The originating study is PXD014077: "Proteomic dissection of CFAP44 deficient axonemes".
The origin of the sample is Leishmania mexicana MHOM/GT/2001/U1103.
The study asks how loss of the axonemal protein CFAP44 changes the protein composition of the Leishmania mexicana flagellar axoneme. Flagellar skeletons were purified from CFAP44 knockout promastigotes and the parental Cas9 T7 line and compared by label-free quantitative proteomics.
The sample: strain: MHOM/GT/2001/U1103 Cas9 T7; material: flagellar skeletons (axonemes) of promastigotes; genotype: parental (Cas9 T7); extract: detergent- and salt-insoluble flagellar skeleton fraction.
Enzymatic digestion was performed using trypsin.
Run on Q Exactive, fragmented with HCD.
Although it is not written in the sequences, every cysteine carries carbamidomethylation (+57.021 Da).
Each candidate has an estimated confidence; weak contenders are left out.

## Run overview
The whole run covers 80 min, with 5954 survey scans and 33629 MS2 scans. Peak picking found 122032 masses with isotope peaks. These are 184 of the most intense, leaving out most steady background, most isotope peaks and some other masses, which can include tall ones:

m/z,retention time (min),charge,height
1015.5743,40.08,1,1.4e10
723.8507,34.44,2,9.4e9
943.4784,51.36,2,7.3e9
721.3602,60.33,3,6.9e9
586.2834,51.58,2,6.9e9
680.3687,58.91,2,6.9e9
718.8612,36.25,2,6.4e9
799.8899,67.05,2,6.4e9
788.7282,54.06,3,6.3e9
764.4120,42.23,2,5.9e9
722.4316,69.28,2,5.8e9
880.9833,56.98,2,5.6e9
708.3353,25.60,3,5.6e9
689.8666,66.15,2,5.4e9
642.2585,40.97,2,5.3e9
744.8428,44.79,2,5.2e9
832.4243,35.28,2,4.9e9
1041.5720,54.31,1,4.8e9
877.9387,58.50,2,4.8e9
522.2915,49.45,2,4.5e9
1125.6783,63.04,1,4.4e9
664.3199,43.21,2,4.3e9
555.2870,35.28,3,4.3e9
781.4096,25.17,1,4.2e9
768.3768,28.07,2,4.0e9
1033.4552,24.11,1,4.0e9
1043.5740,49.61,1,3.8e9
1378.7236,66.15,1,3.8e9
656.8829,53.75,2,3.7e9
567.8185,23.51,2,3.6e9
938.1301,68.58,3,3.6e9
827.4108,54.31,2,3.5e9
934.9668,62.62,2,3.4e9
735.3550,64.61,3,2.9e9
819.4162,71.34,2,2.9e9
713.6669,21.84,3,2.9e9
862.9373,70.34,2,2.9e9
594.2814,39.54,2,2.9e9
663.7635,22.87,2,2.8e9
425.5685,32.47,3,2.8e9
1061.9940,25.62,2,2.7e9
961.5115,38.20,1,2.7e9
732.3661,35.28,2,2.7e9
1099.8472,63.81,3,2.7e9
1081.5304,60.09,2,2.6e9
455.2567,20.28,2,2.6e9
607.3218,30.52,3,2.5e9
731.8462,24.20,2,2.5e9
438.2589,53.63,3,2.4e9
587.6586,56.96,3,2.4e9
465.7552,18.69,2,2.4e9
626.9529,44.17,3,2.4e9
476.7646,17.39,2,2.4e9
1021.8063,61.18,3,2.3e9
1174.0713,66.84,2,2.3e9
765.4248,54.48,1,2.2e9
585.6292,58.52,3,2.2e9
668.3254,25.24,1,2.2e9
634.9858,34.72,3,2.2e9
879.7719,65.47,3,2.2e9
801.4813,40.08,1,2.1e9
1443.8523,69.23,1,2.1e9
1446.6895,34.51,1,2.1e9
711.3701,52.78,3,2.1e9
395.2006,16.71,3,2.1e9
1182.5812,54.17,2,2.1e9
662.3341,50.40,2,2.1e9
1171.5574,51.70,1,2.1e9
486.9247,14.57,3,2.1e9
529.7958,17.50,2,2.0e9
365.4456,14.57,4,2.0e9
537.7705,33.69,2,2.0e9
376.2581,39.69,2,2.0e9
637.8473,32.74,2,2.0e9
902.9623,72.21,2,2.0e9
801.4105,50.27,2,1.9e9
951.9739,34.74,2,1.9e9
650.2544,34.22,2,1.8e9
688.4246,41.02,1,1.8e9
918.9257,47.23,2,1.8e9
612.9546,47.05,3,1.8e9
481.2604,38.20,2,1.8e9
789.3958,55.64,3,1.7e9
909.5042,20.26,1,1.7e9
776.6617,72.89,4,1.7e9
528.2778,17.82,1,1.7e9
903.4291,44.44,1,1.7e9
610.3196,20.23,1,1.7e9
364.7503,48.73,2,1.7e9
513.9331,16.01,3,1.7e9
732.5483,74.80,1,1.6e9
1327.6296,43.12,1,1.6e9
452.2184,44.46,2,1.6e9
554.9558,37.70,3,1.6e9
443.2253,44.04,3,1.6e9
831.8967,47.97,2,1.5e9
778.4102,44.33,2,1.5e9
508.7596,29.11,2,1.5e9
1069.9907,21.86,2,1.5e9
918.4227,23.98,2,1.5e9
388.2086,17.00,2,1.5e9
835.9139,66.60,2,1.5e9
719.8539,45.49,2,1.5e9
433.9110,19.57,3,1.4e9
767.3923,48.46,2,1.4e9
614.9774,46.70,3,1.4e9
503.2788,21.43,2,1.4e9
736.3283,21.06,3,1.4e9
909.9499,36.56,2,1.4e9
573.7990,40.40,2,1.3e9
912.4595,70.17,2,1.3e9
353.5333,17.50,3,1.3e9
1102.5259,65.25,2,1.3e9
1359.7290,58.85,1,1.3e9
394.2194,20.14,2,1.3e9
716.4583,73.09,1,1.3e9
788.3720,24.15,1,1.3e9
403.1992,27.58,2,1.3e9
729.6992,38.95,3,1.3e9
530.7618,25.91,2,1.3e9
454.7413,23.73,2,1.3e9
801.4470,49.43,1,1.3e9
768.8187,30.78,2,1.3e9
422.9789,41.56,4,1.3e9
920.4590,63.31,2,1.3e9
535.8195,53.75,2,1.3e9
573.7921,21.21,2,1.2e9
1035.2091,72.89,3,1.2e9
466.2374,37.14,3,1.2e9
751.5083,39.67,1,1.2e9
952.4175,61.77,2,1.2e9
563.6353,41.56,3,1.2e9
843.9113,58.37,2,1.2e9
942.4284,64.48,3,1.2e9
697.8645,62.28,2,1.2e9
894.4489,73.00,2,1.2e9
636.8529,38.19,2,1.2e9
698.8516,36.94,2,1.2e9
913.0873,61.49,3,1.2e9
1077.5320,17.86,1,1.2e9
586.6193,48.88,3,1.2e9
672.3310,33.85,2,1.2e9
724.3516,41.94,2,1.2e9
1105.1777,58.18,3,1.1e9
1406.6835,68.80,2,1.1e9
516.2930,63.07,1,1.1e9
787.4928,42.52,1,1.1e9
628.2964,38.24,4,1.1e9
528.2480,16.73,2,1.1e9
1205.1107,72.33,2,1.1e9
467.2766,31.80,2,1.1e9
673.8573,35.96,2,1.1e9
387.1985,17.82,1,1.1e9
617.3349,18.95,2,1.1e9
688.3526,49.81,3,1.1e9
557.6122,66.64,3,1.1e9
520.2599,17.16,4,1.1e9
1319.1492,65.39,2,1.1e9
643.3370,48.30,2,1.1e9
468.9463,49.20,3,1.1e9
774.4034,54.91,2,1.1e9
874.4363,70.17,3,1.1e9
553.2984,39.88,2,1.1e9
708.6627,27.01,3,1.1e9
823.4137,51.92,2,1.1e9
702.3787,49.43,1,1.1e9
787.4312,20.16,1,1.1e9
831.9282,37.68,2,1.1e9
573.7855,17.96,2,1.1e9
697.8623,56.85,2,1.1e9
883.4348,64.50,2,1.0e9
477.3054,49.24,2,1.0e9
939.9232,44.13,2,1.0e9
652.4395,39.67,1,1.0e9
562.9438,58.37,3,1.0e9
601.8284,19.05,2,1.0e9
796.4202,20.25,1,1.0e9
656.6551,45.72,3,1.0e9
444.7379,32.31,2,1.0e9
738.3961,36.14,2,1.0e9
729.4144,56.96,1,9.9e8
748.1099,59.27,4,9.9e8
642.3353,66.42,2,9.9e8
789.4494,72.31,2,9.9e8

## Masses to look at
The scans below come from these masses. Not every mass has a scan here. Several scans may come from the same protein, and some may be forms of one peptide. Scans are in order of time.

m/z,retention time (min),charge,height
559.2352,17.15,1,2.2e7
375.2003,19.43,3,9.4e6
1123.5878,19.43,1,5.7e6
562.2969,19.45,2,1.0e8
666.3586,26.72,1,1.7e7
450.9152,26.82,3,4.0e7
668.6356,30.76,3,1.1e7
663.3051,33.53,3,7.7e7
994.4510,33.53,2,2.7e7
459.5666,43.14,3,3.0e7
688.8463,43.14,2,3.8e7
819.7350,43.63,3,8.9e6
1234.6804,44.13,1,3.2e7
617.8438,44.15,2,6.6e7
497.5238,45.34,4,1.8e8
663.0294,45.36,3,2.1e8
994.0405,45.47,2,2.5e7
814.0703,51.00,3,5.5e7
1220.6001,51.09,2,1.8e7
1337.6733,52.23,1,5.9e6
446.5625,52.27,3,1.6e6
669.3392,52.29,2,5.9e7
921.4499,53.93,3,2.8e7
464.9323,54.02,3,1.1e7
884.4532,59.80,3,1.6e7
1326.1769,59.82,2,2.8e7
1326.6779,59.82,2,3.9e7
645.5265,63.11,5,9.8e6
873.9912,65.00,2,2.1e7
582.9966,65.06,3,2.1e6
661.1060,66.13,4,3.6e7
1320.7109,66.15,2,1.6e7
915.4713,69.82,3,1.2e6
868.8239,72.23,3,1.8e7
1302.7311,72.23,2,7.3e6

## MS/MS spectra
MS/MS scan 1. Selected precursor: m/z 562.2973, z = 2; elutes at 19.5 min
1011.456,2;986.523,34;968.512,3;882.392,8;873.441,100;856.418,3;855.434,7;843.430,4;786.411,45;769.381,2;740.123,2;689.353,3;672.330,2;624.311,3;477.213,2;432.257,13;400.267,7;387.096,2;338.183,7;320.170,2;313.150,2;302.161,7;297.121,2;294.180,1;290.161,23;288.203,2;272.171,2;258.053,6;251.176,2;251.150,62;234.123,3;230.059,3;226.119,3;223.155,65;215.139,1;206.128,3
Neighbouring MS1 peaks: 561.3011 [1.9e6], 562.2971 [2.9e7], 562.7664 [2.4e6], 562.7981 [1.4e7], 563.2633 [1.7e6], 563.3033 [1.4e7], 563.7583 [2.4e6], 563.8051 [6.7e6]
Ions assigned:
mz,ion
288.203,y2
432.257,y4
689.353,y6
786.411,y7
873.441,y8
986.523,y9
251.150,b2
338.183,b3
672.330,y6-NH3
769.381,y7-NH3
855.434,y8-H2O
856.418,y8-NH3
968.512,y9-H2O
320.170,b3-H2O
223.155,a2
226.119,internal PQ
313.150,internal SPQ
Proposed sequence: HLSPQEGSLR, probability 99%

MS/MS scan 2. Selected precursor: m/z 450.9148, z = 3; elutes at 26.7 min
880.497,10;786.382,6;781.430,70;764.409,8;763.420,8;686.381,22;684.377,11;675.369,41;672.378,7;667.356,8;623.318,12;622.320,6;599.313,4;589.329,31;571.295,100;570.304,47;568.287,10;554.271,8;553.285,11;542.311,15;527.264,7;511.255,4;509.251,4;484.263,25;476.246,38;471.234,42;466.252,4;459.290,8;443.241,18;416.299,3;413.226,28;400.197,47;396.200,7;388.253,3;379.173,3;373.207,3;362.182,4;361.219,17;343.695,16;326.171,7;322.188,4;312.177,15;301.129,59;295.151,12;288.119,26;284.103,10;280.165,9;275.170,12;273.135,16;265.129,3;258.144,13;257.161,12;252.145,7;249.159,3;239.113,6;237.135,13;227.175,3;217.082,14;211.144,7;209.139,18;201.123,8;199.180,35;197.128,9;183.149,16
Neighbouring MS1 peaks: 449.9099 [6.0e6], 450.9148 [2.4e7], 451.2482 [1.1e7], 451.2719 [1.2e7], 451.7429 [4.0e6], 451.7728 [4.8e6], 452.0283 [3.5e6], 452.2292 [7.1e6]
Ions assigned:
mz,ion
312.177,y2
413.226,y3
484.263,y4
571.295,y5
684.377,y6
781.430,y7
880.497,y8
471.234,b4
570.304,b5
667.356,b6
295.151,y2-NH3
396.200,y3-NH3
466.252,y4-H2O
553.285,y5-H2O
554.271,y5-NH3
763.420,y7-H2O
764.409,y7-NH3
443.241,a4
542.311,a5
373.207,internal ISAT
400.197,internal VYH
Proposed sequence: AVYHVPISATHR, probability 99%
Looks chimeric with: AGSPLDVSR (2+), giving y3 361.219, y4 476.246, y5 589.329, y6 686.381

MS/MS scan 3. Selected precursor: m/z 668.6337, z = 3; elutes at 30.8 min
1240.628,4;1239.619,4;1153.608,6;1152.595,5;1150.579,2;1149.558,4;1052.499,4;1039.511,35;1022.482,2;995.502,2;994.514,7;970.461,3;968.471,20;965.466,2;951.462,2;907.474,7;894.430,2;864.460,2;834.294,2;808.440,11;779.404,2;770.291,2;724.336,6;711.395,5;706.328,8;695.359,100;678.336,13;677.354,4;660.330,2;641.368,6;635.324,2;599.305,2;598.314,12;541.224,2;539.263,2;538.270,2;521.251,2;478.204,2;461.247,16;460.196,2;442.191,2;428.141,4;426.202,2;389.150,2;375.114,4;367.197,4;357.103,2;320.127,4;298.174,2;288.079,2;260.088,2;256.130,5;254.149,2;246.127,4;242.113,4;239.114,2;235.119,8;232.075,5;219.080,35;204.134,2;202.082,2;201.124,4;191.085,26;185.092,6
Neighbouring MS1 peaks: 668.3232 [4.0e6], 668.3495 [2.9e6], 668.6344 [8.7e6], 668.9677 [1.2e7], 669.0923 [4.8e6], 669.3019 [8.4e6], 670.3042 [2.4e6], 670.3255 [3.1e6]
Ions assigned:
mz,ion
461.247,y4
695.359,y6
808.440,y7
968.471,y8
1039.511,y9
1152.595,y10
1239.619,y11
219.080,b2
320.127,b3
677.354,y6-H2O
678.336,y6-NH3
1022.482,y9-NH3
256.130,b3-CH4SO
389.150,b4-H2O
834.294,b9-H2O
191.085,a2
201.124,internal SI
232.075,internal AC
235.119,internal PH
260.088,internal GDS
375.114,internal DGDS
1153.608,y10 isotope
1240.628,y11 isotope
Proposed sequence: M[Oxidation]ATSADGDSIACIPHGTQR, probability 99%

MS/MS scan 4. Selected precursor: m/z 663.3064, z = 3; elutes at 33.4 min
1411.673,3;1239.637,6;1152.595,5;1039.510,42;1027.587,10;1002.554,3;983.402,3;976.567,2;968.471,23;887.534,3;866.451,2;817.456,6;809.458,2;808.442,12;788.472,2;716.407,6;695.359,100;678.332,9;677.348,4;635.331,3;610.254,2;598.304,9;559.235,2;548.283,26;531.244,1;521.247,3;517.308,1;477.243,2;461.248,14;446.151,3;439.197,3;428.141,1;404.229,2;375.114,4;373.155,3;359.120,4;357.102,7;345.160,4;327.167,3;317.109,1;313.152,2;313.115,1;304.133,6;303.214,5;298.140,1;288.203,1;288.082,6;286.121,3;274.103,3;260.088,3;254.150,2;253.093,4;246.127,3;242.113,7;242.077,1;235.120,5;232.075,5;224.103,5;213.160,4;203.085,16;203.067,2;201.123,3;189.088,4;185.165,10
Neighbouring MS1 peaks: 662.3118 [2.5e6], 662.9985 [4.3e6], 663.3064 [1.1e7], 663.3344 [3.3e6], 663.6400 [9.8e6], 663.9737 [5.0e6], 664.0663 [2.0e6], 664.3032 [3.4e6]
Against scan 3, the neutral mass is about 15.98 Da lighter. Shared peaks include that scan's y4, y6, y7, y8, y9, y10 and y11.
Ions assigned:
mz,ion
404.229,y3
461.248,y4
598.304,y5
695.359,y6
808.442,y7
968.471,y8
1039.510,y9
1152.595,y10
1239.637,y11
1411.673,y13
203.085,b2
304.133,b3
677.348,y6-H2O
678.332,y6-NH3
286.121,b3-H2O
373.155,b4-H2O
189.088,internal TS
201.123,internal SI
203.067,internal DS
232.075,internal AC
235.120,internal PH
242.077,internal GDS-H2O
260.088,internal GDS
274.103,internal SAD
288.082,internal DGD
345.160,internal IAC
359.120,internal ADGD
375.114,internal DGDS
521.247,internal PHGTQ
Proposed sequence: MATSADGDSIACIPHGTQR, probability 99%

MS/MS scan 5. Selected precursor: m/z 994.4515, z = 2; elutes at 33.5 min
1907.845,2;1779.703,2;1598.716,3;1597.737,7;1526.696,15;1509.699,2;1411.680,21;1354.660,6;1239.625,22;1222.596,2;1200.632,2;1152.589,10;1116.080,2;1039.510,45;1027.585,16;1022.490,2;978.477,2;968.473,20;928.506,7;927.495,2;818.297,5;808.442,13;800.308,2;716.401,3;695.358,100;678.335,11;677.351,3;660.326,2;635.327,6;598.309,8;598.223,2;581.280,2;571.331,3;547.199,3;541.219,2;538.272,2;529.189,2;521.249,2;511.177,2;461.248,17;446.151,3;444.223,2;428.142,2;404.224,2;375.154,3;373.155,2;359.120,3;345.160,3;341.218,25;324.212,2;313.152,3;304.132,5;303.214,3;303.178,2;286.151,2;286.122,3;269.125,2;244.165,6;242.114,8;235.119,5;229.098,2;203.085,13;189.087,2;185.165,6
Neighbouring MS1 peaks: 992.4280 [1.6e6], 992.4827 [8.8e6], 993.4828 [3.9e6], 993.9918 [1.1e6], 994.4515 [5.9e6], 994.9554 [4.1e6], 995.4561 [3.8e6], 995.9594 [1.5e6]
Same neutral mass as scan 4, at another charge and at about the same time. Recurring here: that scan's y5, y6, y7, y8, y9, y10, y11 and y13.
Ions assigned:
mz,ion
303.178,y2
404.224,y3
461.248,y4
598.309,y5
695.358,y6
808.442,y7
968.473,y8
1039.510,y9
1152.589,y10
1239.625,y11
1354.660,y12
1411.680,y13
1526.696,y14
1597.737,y15
203.085,b2
304.132,b3
286.151,y2-NH3
444.223,y4-NH3
581.280,y5-NH3
677.351,y6-H2O
678.335,y6-NH3
1022.490,y9-NH3
1222.596,y11-NH3
286.122,b3-H2O
373.155,b4-H2O
818.297,b9-H2O
189.087,internal TS
235.119,internal PH
345.160,internal IAC
359.120,internal ADGD
375.154,internal TSAD
521.249,internal PHGTQ
Proposed sequence: MATSADGDSIACIPHGTQR, probability 99%

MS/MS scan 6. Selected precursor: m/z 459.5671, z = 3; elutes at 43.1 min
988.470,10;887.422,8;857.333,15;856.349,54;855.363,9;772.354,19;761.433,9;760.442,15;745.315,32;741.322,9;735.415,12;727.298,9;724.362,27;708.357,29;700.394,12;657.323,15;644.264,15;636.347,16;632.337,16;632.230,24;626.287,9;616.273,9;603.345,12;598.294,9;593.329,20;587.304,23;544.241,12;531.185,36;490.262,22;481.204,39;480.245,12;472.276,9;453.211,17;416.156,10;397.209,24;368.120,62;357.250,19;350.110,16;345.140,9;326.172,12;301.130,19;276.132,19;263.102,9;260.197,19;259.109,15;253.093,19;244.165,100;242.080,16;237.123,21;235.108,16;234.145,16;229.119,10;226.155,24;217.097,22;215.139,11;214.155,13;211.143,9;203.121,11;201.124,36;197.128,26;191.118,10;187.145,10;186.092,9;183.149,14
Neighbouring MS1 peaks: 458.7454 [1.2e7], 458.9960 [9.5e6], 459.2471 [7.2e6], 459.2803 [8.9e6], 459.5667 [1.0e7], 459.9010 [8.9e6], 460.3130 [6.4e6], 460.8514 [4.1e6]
Ions assigned:
mz,ion
244.165,y2
357.250,y3
472.276,y4
587.304,y5
724.362,y6
887.422,y7
988.470,y8
276.132,b2
490.262,b4
453.211,b7++
226.155,y2-H2O
259.109,b2-NH3
326.172,internal DLP
368.120,internal HDD
416.156,internal YHD
481.204,internal HDDL
531.185,internal YHDD
Proposed sequence: FQLTYHDDLPK, probability 99%

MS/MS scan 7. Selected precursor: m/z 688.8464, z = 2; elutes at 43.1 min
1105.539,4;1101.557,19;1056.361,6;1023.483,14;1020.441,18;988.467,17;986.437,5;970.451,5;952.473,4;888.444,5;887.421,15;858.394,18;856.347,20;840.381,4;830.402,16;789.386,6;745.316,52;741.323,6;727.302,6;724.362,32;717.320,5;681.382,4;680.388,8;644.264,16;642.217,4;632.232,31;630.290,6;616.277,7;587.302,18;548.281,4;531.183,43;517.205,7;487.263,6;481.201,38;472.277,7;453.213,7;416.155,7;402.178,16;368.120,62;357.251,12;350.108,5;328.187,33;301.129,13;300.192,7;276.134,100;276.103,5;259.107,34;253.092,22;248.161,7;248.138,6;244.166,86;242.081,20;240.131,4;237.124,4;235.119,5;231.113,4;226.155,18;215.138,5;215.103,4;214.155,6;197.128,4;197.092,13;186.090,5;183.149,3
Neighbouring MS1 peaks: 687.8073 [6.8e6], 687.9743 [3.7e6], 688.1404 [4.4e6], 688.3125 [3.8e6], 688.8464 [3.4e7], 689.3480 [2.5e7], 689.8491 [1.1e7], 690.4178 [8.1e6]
The same neutral mass as scan 6, at another charge and at about the same time. Recurring here: scan 6's b7++, y2, y3, y4, y5, y6, y7 and y8.
Ions assigned:
mz,ion
244.166,y2
357.251,y3
472.277,y4
587.302,y5
724.362,y6
887.421,y7
988.467,y8
1101.557,y9
276.134,b2
453.213,b7++
1020.441,b8
226.155,y2-H2O
259.107,b2-NH3
248.138,a2
368.120,internal HDD
402.178,internal TYH
416.155,internal YHD
481.201,internal HDDL
517.205,internal TYHD
531.183,internal YHDD
Proposed sequence: FQLTYHDDLPK, probability 99%

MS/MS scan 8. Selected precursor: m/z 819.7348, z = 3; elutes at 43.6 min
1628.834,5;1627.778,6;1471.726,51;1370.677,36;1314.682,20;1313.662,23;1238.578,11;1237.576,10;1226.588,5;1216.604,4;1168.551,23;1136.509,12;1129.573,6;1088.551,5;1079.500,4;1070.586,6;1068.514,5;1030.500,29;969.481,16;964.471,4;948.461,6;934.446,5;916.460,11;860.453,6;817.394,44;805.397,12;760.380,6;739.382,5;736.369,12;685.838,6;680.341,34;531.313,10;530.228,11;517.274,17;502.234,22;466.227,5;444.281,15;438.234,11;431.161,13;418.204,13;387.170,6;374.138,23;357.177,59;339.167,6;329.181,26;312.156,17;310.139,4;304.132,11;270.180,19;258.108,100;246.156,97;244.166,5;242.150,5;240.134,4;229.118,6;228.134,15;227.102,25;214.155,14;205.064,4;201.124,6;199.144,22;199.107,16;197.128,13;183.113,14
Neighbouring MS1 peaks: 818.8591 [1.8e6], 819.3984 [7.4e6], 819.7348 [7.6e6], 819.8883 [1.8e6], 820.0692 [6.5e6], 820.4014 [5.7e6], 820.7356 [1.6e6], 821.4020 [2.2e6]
Ions assigned:
mz,ion
246.156,y2
418.204,y4
517.274,y5
680.341,y6
817.394,y7
916.460,y8
1030.500,y9
1129.573,y10
1216.604,y11
1313.662,y12
1370.677,y13
685.838,y13++
1471.726,y14
736.369,y14++
258.108,b3
357.177,b4
339.167,b4-H2O
438.234,b5-H2O
329.181,a4
183.113,internal VT-H2O
197.128,internal VP
199.107,internal PE-CO
199.144,internal VV
201.124,internal VT
205.064,internal M[Oxidation]G
227.102,internal PE
229.118,internal EV
304.132,internal M[Oxidation]GV
374.138,internal PEM[Oxidation]
431.161,internal PEM[Oxidation]G
530.228,internal PEM[Oxidation]GV
Proposed sequence: GAEVVPEM[Oxidation]GVTGPSVNVHYVGDAR via the M+1 peak, probability 99%

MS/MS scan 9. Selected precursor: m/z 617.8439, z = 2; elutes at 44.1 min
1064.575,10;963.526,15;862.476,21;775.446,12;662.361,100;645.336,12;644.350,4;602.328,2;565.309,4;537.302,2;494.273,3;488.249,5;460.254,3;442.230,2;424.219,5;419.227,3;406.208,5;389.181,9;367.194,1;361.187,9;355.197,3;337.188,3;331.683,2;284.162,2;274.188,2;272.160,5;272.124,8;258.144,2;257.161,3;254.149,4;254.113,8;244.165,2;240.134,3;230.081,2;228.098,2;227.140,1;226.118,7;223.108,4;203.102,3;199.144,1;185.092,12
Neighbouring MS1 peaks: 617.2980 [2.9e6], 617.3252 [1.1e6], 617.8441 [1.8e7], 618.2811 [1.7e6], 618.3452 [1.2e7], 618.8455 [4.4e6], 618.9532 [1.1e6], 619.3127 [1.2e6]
Ions assigned:
mz,ion
274.188,y2
494.273,y4
565.309,y5
662.361,y6
331.683,y6++
775.446,y7
862.476,y8
963.526,y9
1064.575,y10
272.160,b3
257.161,y2-NH3
645.336,y6-NH3
254.149,b3-H2O
355.197,b4-H2O
442.230,b5-H2O
244.165,a3
185.092,internal TT-H2O
203.102,internal TT
226.118,internal PAG
389.181,internal PAGY
488.249,internal PAGYV
Proposed sequence: GITTSIPAGYVR, probability 99%

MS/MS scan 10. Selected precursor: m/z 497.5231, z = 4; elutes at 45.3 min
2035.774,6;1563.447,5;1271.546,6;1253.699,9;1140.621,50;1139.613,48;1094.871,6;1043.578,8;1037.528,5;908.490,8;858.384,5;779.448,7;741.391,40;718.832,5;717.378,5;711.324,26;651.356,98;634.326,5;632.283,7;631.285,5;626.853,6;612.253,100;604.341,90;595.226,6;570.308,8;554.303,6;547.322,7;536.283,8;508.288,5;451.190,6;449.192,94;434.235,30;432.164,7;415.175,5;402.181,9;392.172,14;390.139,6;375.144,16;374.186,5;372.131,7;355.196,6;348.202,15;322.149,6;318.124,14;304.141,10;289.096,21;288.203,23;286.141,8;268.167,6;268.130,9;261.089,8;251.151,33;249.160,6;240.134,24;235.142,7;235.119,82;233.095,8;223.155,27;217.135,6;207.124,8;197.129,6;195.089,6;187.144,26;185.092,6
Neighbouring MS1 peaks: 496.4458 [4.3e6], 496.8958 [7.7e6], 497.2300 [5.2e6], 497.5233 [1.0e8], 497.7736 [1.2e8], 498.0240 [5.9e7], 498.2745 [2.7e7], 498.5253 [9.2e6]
Ions assigned:
mz,ion
434.235,y4
547.322,y5
604.341,y6
1139.613,y11
570.308,y11++
626.853,y12++
268.130,internal PST-H2O
286.141,internal PST
304.141,internal SPH-H2O
322.149,internal SPH
348.202,internal PHL
536.283,internal PSTLH
1140.621,y11 isotope
Proposed sequence: GAATLSPHLPSTLHGITTGR, probability 90%
Looks chimeric with: GGNWQYIMEEKPHELR (4+), giving y2 288.203, y4 554.303, y5 651.356, y6 779.448, y7 908.490, y8 1037.528

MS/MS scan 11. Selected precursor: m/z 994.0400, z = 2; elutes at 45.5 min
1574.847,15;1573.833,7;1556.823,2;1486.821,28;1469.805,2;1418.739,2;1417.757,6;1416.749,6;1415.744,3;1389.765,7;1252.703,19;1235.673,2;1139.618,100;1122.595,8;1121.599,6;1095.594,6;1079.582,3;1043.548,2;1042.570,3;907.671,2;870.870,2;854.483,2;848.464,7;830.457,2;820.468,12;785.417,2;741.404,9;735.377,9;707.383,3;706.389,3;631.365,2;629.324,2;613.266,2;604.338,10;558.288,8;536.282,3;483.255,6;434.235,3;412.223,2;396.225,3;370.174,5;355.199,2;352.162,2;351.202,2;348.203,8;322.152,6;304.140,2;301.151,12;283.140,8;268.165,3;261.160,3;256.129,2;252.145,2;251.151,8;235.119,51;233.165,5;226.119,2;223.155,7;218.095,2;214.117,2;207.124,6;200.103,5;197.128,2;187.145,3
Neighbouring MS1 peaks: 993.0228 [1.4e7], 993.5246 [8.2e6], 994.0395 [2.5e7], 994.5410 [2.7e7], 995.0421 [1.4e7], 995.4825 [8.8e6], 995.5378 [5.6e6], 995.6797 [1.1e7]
The same neutral mass as scan 10, in a different charge state and at about the same time. The peaks in common include scan 10's y4, y6 and y11.
Ions assigned:
mz,ion
434.235,y4
604.338,y6
741.404,y7
854.483,y8
1042.570,y10
1139.618,y11
1252.703,y12
1389.765,y13
1486.821,y14
1573.833,y15
200.103,b3
301.151,b4
735.377,b8
848.464,b9
1121.599,y11-H2O
1122.595,y11-NH3
1235.673,y12-NH3
1469.805,y14-NH3
1556.823,y15-NH3
283.140,b4-H2O
396.225,b5-H2O
483.255,b6-H2O
830.457,b9-H2O
707.383,a8
820.468,a9
207.124,internal PH-CO
223.155,internal HL-CO
235.119,internal PH
251.151,internal HL
304.140,internal SPH-H2O
322.152,internal SPH
348.203,internal PHL
536.282,internal PSTLH
Proposed sequence: GAATLSPHLPSTLHGITTGR, probability 99%

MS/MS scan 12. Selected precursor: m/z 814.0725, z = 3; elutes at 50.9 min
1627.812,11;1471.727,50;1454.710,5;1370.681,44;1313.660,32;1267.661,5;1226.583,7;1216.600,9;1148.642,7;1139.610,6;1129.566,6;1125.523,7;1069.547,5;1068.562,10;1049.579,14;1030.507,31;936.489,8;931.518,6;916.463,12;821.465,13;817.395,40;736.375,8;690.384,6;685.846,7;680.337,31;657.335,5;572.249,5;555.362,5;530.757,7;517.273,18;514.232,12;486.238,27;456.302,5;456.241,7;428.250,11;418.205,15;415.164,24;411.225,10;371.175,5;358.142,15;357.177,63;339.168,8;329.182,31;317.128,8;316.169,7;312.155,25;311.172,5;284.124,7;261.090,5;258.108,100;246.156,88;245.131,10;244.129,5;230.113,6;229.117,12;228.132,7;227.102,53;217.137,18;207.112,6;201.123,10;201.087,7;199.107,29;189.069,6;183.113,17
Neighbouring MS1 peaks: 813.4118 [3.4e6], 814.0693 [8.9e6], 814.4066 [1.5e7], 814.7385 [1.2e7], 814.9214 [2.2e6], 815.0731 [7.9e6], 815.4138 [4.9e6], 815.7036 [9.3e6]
Ions assigned:
mz,ion
246.156,y2
418.205,y4
517.273,y5
680.337,y6
817.395,y7
916.463,y8
1030.507,y9
1129.566,y10
1216.600,y11
1313.660,y12
657.335,y12++
1370.681,y13
685.846,y13++
1471.727,y14
1627.812,y16
258.108,b3
357.177,b4
456.241,b5
1454.710,y14-NH3
339.168,b4-H2O
230.113,a3
329.182,a4
428.250,a5
183.113,internal VT-H2O
189.069,internal MG
199.107,internal PE-CO
201.087,internal AE
201.123,internal VT
227.102,internal PE
229.117,internal EV
261.090,internal EM
358.142,internal PEM
415.164,internal PEMG
514.232,internal PEMGV
Proposed sequence: GAEVVPEMGVTGPSVNVHYVGDAR, probability 99%

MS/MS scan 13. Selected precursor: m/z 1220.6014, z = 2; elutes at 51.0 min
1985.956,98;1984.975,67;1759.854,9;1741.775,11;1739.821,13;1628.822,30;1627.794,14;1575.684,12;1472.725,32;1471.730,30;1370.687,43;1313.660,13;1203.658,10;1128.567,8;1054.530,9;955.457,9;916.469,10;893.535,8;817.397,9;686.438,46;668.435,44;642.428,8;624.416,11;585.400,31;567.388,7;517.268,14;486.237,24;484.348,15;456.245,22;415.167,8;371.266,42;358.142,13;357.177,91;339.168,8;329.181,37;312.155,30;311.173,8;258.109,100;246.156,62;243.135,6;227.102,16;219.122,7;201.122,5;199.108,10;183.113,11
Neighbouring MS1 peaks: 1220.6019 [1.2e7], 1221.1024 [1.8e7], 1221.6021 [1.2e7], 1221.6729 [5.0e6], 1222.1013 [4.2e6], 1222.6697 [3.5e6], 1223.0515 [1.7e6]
The same neutral mass as scan 12, at another charge and at about the same time. Recurring here: that scan's b5, y2, y5, y7, y8, y12, y13 and y14.
Ions assigned:
mz,ion
246.156,y2
517.268,y5
817.397,y7
916.469,y8
1313.660,y12
1370.687,y13
1471.730,y14
1984.975,y19
258.109,b3
357.177,b4
456.245,b5
339.168,b4-H2O
329.181,a4
183.113,internal VT-H2O
199.108,internal PE-CO
201.122,internal VT
227.102,internal PE
358.142,internal PEM
415.167,internal PEMG
1472.725,y14 isotope
Proposed sequence: GAEVVPEMGVTGPSVNVHYVGDAR, probability 90%

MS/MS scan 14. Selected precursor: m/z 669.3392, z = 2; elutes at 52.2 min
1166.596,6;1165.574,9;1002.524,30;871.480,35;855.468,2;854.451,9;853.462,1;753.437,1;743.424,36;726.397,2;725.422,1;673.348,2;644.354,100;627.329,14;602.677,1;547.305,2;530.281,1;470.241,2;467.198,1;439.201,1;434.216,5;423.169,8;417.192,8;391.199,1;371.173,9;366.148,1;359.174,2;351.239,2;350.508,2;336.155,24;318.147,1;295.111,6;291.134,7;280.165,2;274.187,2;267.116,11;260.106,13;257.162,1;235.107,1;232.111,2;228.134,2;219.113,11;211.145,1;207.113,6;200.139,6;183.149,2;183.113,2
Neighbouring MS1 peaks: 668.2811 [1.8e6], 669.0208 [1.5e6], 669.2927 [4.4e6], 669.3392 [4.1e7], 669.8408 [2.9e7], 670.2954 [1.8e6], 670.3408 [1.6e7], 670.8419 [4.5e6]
Ions assigned:
mz,ion
274.187,y2
434.216,y3
547.305,y4
644.354,y5
743.424,y6
871.480,y7
1002.524,y8
1165.574,y9
336.155,b3
467.198,b4
257.162,y2-NH3
417.192,y3-NH3
530.281,y4-NH3
627.329,y5-NH3
726.397,y6-NH3
854.451,y7-NH3
318.147,b3-H2O
439.201,a4
183.149,internal PL-CO
200.139,internal QV-CO
207.113,internal AY-CO
211.145,internal PL
228.134,internal QV
232.111,internal MQ-CO
235.107,internal AY
260.106,internal MQ
267.116,internal YM-CO
295.111,internal YM
359.174,internal MQV
366.148,internal AYM
371.173,internal PLC
423.169,internal YMQ
470.241,internal VPLC
Proposed sequence: TAYMQVPLCVR, probability 99%

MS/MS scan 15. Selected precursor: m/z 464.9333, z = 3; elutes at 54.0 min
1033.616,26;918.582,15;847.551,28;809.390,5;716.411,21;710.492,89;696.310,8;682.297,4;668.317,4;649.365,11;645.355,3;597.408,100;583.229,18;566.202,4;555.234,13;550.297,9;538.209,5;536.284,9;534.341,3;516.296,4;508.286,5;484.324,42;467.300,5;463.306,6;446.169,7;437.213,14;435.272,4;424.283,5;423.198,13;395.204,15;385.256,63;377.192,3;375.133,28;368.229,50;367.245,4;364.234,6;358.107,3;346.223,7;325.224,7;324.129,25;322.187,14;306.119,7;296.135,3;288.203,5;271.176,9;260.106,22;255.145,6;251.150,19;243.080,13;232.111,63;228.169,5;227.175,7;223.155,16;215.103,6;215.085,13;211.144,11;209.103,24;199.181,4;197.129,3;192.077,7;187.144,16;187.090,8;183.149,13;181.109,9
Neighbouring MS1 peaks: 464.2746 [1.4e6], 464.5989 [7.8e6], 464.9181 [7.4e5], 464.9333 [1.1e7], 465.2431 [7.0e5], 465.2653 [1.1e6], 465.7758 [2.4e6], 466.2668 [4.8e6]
Ions assigned:
mz,ion
288.203,y2
385.256,y3
484.324,y4
597.408,y5
710.492,y6
847.551,y7
424.283,y7++
918.582,y8
1033.616,y9
260.106,b2
682.297,b6
271.176,y2-NH3
367.245,y3-H2O
368.229,y3-NH3
467.300,y4-NH3
232.111,a2
181.109,internal AH-CO
183.149,internal PL-CO
197.129,internal VP
199.181,internal LL-CO
209.103,internal AH
211.144,internal PL
215.103,internal VD
223.155,internal HL-CO
227.175,internal LL
251.150,internal HL
322.187,internal AHL
324.129,internal DAH
364.234,internal HLL
375.133,internal CVD
423.198,internal VDAH
435.272,internal AHLL
437.213,internal DAHL
446.169,internal CVDA
463.306,internal HLLV
Proposed sequence: VCVDAHLLVPLR via the M+1 peak, probability 99%

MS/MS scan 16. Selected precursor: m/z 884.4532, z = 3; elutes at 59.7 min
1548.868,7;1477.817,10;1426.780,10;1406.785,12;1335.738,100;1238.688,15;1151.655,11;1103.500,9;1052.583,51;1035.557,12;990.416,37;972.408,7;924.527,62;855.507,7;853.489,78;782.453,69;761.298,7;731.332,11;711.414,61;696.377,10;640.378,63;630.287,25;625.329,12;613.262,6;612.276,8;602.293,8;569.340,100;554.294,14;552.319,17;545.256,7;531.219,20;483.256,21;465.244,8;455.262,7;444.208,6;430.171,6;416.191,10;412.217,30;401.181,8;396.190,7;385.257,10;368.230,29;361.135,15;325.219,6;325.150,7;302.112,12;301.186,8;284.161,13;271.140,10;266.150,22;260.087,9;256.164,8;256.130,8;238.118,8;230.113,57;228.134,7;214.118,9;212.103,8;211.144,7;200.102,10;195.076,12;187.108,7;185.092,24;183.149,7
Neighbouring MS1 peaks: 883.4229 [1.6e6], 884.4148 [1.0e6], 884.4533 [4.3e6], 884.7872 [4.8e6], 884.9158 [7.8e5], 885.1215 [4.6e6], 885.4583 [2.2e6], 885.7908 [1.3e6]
Ions assigned:
mz,ion
385.257,y3
569.340,y5
640.378,y6
711.414,y7
782.453,y8
853.489,y9
924.527,y10
1052.583,y11
1151.655,y12
1238.688,y13
1335.738,y14
1406.785,y15
1477.817,y16
230.113,b2
416.191,b3
531.219,b4
630.287,b5
731.332,b6
990.416,b9
1103.500,b10
368.230,y3-NH3
455.262,y4-NH3
228.134,y4-NH3++
552.319,y5-NH3
1035.557,y11-NH3
212.103,b2-H2O
612.276,b5-H2O
613.262,b5-NH3
972.408,b9-H2O
602.293,a5
183.149,internal PL-CO
185.092,internal PS
187.108,internal SV
200.102,internal QA
211.144,internal PL
214.118,internal AAA
238.118,internal APS-H2O
256.130,internal APS
256.164,internal IAA
260.087,internal SGD
266.150,internal PSV-H2O
271.140,internal QAA
284.161,internal PSV
302.112,internal WD
361.135,internal TSGD
401.181,internal WDV
412.217,internal PSVQ
430.171,internal QWD
483.256,internal PSVQA
554.294,internal PSVQAA
Proposed sequence: TQWDVTSGDIAAAPSVQAAAAAPSPLR, probability 99%

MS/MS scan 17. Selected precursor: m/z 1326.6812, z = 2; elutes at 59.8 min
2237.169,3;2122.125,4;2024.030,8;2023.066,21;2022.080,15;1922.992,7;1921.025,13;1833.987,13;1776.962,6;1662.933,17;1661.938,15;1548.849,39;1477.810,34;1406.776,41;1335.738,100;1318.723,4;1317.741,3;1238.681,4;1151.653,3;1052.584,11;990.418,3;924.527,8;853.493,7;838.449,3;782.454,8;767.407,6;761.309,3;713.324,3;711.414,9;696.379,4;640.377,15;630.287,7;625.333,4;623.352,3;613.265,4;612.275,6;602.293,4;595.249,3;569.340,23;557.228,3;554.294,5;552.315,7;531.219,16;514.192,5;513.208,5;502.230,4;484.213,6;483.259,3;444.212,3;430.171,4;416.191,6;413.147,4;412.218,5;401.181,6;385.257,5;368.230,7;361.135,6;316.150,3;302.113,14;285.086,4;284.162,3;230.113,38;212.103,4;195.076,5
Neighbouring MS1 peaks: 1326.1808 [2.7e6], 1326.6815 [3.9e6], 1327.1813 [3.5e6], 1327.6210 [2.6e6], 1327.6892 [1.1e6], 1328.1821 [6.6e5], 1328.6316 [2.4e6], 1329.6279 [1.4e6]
Ions assigned:
mz,ion
385.257,y3
569.340,y5
640.377,y6
711.414,y7
782.454,y8
853.493,y9
924.527,y10
1052.584,y11
1151.653,y12
1238.681,y13
1335.738,y14
1406.776,y15
1477.810,y16
1548.849,y17
1661.938,y18
1776.962,y19
1833.987,y20
1921.025,y21
230.113,b2
416.191,b3
531.219,b4
630.287,b5
990.418,b9
368.230,y3-NH3
552.315,y5-NH3
623.352,y6-NH3
1318.723,y14-NH3
212.103,b2-H2O
513.208,b4-H2O
514.192,b4-NH3
612.275,b5-H2O
613.265,b5-NH3
713.324,b6-H2O
602.293,a5
284.162,internal PSV
302.113,internal WD
316.150,internal DVT
361.135,internal TSGD
401.181,internal WDV
412.218,internal PSVQ
430.171,internal QWD
483.259,internal PSVQA
502.230,internal WDVT
554.294,internal PSVQAA
1662.933,y18 isotope
Proposed sequence: TQWDVTSGDIAAAPSVQAAAAAPSPLR via the M+1 peak, probability 99%

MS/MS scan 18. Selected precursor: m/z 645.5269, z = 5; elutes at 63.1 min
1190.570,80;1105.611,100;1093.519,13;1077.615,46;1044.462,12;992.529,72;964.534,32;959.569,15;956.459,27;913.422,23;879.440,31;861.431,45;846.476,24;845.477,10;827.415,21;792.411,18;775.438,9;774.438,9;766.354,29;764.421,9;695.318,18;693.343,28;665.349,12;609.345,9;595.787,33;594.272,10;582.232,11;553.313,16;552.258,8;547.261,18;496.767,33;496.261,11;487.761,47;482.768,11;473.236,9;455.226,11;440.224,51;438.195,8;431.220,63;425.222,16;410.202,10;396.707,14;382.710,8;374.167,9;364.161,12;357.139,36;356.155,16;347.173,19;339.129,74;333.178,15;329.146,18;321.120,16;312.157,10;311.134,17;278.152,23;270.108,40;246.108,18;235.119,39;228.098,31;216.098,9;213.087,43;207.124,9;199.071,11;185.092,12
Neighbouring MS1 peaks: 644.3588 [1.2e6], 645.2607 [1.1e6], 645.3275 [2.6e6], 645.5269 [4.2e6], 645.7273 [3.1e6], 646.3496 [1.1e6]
Ions assigned:
mz,ion
278.152,y2
425.222,y3
496.261,y4
609.345,y5
827.415,y7
956.459,y8
1093.519,y9
547.261,y9++
1190.570,y10
595.787,y10++
594.272,b6
693.343,b7
347.173,b7++
792.411,b8
396.707,b8++
879.440,b9
440.224,b9++
992.529,b10
496.767,b10++
1105.611,b11
553.313,b11++
861.431,b9-H2O
431.220,b9-H2O++
487.761,b10-H2O++
665.349,a7
764.421,a8
964.534,a10
1077.615,a11
185.092,internal PD-CO
207.124,internal PH-CO
213.087,internal PD
216.098,internal QS
228.098,internal SSA-H2O
235.119,internal PH
246.108,internal SSA
270.108,internal PDG
357.139,internal PDGS
364.161,internal PHE
374.167,internal QSSA
582.232,internal PHESM
695.318,internal PHESML
Proposed sequence: DAHRGGVVSLLPDGSVQSSAVPHESMLAFMK via the M+1 peak, probability 85% or other, probability 15%

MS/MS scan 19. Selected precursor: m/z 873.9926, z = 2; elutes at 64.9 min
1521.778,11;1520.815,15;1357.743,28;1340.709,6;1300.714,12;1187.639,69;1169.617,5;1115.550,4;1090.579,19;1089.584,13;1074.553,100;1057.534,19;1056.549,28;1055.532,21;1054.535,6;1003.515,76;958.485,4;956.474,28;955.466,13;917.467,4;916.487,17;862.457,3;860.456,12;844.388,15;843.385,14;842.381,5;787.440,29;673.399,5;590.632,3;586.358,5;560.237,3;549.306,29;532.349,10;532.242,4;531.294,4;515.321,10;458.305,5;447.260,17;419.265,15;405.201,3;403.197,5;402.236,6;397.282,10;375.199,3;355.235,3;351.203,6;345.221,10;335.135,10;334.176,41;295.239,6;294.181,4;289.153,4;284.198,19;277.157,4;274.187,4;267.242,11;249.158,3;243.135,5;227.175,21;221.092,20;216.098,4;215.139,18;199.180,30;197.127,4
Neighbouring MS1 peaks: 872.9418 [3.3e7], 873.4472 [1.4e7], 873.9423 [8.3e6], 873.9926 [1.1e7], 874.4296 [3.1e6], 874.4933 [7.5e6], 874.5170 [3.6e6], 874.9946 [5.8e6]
Ions assigned:
mz,ion
274.187,y2
345.221,y3
458.305,y4
673.399,y6
787.440,y7
916.487,y8
1003.515,y9
1074.553,y10
1187.639,y11
1300.714,y12
1357.743,y13
1520.815,y14
227.175,b2
447.260,b4
1056.549,y10-H2O
1057.534,y10-NH3
1169.617,y11-H2O
1340.709,y13-NH3
199.180,a2
419.265,a4
216.098,internal SQ
221.092,internal YG
249.158,internal LY-CO
277.157,internal LY
284.198,internal GLL
334.176,internal LYG
355.235,internal GLLA
Proposed sequence: LLYGLLASENSQLAVR, probability 99%

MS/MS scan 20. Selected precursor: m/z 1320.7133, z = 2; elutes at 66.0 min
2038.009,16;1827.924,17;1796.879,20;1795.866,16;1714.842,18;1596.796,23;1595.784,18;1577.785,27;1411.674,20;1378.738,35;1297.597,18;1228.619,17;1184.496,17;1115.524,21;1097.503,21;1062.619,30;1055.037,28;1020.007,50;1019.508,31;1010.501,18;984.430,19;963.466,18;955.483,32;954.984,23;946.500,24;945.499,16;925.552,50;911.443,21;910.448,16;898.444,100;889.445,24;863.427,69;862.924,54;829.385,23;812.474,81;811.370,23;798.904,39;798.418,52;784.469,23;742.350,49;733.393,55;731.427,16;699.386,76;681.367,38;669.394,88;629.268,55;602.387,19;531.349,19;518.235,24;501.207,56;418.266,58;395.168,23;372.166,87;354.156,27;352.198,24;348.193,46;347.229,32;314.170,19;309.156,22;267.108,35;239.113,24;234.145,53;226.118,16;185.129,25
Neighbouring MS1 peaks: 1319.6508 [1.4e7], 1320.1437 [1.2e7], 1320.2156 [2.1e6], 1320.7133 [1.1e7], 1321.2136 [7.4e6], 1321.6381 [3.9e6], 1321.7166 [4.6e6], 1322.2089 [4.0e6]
Ions assigned:
mz,ion
234.145,y2
347.229,y3
418.266,y4
531.349,y5
602.387,y6
731.427,y7
1577.785,y15
1714.842,y16
1827.924,y17
185.129,b2
348.193,b3
699.386,b6
812.474,b7
925.552,b8
1062.619,b9
1595.784,b14
798.418,b14++
862.924,b15++
1795.866,b16
898.444,b16++
954.984,b17++
2038.009,b18
1019.508,b18++
1055.037,b19++
681.367,b6-H2O
889.445,b16-H2O++
1010.501,b18-H2O++
784.469,a7
239.113,internal TH
314.170,internal EAL
352.198,internal LTH
863.427,b15++ isotope
955.483,b17++ isotope
1020.007,b18++ isotope
1596.796,b14 isotope
1796.879,b16 isotope
Proposed sequence: IAYLTHILHTTSEDEALEAIALSK via the M+1 peak, probability 90%

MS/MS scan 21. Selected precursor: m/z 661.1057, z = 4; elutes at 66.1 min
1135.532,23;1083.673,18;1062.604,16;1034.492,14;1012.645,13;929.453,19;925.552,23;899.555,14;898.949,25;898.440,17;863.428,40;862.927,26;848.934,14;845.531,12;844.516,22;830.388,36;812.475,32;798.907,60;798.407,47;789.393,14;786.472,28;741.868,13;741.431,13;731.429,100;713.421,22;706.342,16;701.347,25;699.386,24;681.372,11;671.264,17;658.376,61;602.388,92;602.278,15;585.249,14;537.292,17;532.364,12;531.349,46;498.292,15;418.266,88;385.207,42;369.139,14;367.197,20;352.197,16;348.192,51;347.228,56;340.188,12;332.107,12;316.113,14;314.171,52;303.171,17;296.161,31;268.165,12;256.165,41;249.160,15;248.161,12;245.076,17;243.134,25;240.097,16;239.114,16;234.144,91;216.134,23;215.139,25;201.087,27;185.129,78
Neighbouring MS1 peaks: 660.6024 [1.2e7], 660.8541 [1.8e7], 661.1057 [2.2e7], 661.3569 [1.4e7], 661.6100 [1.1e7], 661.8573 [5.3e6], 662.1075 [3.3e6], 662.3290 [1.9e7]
Ions assigned:
mz,ion
234.144,y2
347.228,y3
418.266,y4
531.349,y5
602.388,y6
731.429,y7
844.516,y8
789.393,y15++
185.129,b2
348.192,b3
699.386,b6
925.552,b8
1062.604,b9
798.407,b14++
862.927,b15++
898.440,b16++
216.134,y2-H2O
713.421,y7-H2O
681.372,b6-H2O
201.087,internal EA
215.139,internal LT
239.114,internal TH
243.134,internal LE
245.076,internal ED
256.165,internal AIA
296.161,internal EAL-H2O
314.171,internal EAL
316.113,internal DEA
332.107,internal SED
352.197,internal LTH
385.207,internal ALEA
798.907,b14++ isotope
863.428,b15++ isotope
898.949,b16++ isotope
Proposed sequence: IAYLTHILHTTSEDEALEAIALSK via the M+2 peak, probability 99%

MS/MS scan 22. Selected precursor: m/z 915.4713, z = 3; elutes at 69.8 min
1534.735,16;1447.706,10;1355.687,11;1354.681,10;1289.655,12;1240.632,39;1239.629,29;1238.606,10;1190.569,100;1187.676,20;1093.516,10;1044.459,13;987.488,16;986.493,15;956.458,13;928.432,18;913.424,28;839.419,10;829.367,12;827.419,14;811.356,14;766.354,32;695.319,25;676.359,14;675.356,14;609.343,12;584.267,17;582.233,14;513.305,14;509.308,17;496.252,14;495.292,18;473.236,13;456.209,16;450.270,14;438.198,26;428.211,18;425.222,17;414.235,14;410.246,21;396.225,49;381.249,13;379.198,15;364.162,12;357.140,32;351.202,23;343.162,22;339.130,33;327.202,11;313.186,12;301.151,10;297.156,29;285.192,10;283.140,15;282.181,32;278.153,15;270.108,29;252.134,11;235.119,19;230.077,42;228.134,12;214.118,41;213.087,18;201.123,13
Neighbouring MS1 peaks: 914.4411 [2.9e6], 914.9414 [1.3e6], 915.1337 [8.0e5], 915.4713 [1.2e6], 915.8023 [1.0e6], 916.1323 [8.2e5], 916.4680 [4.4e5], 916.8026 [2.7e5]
Ions assigned:
mz,ion
278.153,y2
425.222,y3
609.343,y5
827.419,y7
956.458,y8
1093.516,y9
1190.569,y10
1447.706,y13
1534.735,y14
214.118,b3
313.186,b4
513.305,b6
495.292,b6-H2O
285.192,a4
270.108,internal PDG
357.140,internal PDGS
364.162,internal PHE
456.209,internal PDGSV
582.233,internal PHESM
584.267,internal PDGSVQ
695.319,internal PHESML
Proposed sequence: GGVVSLLPDGSVQSSAVPHESMLAFMK via the M+1 peak, probability 98%

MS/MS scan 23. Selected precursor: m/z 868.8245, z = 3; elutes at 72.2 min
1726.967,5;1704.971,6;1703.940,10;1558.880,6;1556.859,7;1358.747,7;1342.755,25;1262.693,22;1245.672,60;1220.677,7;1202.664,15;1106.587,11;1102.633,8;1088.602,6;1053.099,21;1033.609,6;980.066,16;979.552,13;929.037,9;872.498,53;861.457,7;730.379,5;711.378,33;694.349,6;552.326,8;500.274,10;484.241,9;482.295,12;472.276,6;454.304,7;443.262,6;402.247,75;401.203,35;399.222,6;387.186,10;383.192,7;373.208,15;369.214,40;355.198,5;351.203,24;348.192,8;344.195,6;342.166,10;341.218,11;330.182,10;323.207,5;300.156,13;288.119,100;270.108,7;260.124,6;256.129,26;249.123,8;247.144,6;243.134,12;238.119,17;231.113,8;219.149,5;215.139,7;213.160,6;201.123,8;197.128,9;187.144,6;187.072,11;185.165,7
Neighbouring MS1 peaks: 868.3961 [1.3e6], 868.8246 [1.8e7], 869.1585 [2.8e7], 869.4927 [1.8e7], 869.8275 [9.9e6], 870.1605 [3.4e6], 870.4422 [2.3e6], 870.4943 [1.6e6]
Ions assigned:
mz,ion
402.247,y3
711.378,y6
1262.693,y11
872.498,y16++
929.037,y17++
979.552,y18++
1053.099,y19++
1102.633,y20++
288.119,b3
401.203,b4
500.274,b5
1342.755,b13
694.349,y6-NH3
1245.672,y11-NH3
1358.747,y12-NH3
1558.880,y14-NH3
1726.967,y16-NH3
270.108,b3-H2O
383.192,b4-H2O
730.379,b7-H2O
260.124,a3
373.208,a4
472.276,a5
185.165,internal IV-CO
187.072,internal GE
187.144,internal TL-CO
197.128,internal TL-H2O
201.123,internal SL
213.160,internal IV
215.139,internal TL
219.149,internal VF-CO
231.113,internal FT-H2O
238.119,internal PAS-H2O
243.134,internal EI
247.144,internal VF
249.123,internal FT
256.129,internal PAS
300.156,internal GEI
330.182,internal VFT-H2O
348.192,internal VFT
369.214,internal LPAS
399.222,internal GEIV
482.295,internal PASLI
552.326,internal PAVQR
Proposed sequence: TGEIVFTLPASLIPAVQRPPDVQR, probability 90%

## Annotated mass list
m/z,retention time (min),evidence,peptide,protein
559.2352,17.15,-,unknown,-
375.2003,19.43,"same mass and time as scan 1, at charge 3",HLSPQEGSLR,Uncharacterized protein (E9APL9)
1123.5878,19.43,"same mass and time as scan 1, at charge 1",HLSPQEGSLR,Uncharacterized protein (E9APL9)
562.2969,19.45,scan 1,HLSPQEGSLR,Uncharacterized protein (E9APL9)
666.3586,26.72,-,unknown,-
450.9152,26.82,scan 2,AVYHVPISATHR,Uncharacterized protein (E9APL9)
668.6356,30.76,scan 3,M[Oxidation]ATSADGDSIACIPHGTQR,Uncharacterized protein (E9APL9)
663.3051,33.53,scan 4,MATSADGDSIACIPHGTQR,Uncharacterized protein (E9APL9)
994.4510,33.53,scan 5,MATSADGDSIACIPHGTQR,Uncharacterized protein (E9APL9)
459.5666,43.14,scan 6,FQLTYHDDLPK,Uncharacterized protein (E9APL9)
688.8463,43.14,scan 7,FQLTYHDDLPK,Uncharacterized protein (E9APL9)
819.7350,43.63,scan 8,GAEVVPEM[Oxidation]GVTGPSVNVHYVGDAR via the M+1 peak,Uncharacterized protein (E9APL9)
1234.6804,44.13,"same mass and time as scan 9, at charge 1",GITTSIPAGYVR,Uncharacterized protein (E9APL9)
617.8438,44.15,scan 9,GITTSIPAGYVR,Uncharacterized protein (E9APL9)
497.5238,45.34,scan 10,GAATLSPHLPSTLHGITTGR,Uncharacterized protein (E9APL9)
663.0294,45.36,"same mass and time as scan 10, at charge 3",GAATLSPHLPSTLHGITTGR,Uncharacterized protein (E9APL9)
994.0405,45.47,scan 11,GAATLSPHLPSTLHGITTGR,Uncharacterized protein (E9APL9)
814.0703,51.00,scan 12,GAEVVPEMGVTGPSVNVHYVGDAR,Uncharacterized protein (E9APL9)
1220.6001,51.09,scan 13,GAEVVPEMGVTGPSVNVHYVGDAR,Uncharacterized protein (E9APL9)
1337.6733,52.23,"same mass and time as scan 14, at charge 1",TAYMQVPLCVR,Uncharacterized protein (E9APL9)
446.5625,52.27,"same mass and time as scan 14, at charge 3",TAYMQVPLCVR,Uncharacterized protein (E9APL9)
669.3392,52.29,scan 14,TAYMQVPLCVR,Uncharacterized protein (E9APL9)
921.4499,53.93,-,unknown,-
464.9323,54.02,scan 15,VCVDAHLLVPLR via the M+1 peak,Uncharacterized protein (E9APL9)
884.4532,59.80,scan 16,TQWDVTSGDIAAAPSVQAAAAAPSPLR,Uncharacterized protein (E9APL9)
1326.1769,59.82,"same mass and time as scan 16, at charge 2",TQWDVTSGDIAAAPSVQAAAAAPSPLR,Uncharacterized protein (E9APL9)
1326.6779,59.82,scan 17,TQWDVTSGDIAAAPSVQAAAAAPSPLR via the M+1 peak,Uncharacterized protein (E9APL9)
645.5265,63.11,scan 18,DAHRGGVVSLLPDGSVQSSAVPHESMLAFMK via the M+1 peak,Uncharacterized protein (E9APL9)
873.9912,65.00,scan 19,LLYGLLASENSQLAVR,Uncharacterized protein (E9APL9)
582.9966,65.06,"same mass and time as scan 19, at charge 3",LLYGLLASENSQLAVR,Uncharacterized protein (E9APL9)
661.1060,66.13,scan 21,IAYLTHILHTTSEDEALEAIALSK via the M+2 peak,Uncharacterized protein (E9APL9)
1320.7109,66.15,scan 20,IAYLTHILHTTSEDEALEAIALSK via the M+1 peak,Uncharacterized protein (E9APL9)
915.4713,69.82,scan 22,GGVVSLLPDGSVQSSAVPHESMLAFMK via the M+1 peak,Uncharacterized protein (E9APL9)
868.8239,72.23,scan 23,TGEIVFTLPASLIPAVQRPPDVQR,Uncharacterized protein (E9APL9)
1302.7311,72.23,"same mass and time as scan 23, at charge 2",TGEIVFTLPASLIPAVQRPPDVQR,Uncharacterized protein (E9APL9)

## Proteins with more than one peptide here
- Scans 1, 2, 3, 4, 5, 6, 7, 8, 9, 10, 11, 12, 13, 14, 15, 16, 17, 18, 19, 20, 21, 22 and 23: 15 peptides of Uncharacterized protein (LMXM_14_0260, E9APL9). These scans cover residues 136-171, 185-206, 214-259, 353-383, 394-425, 520-581 and 637-660 of its 722 residues.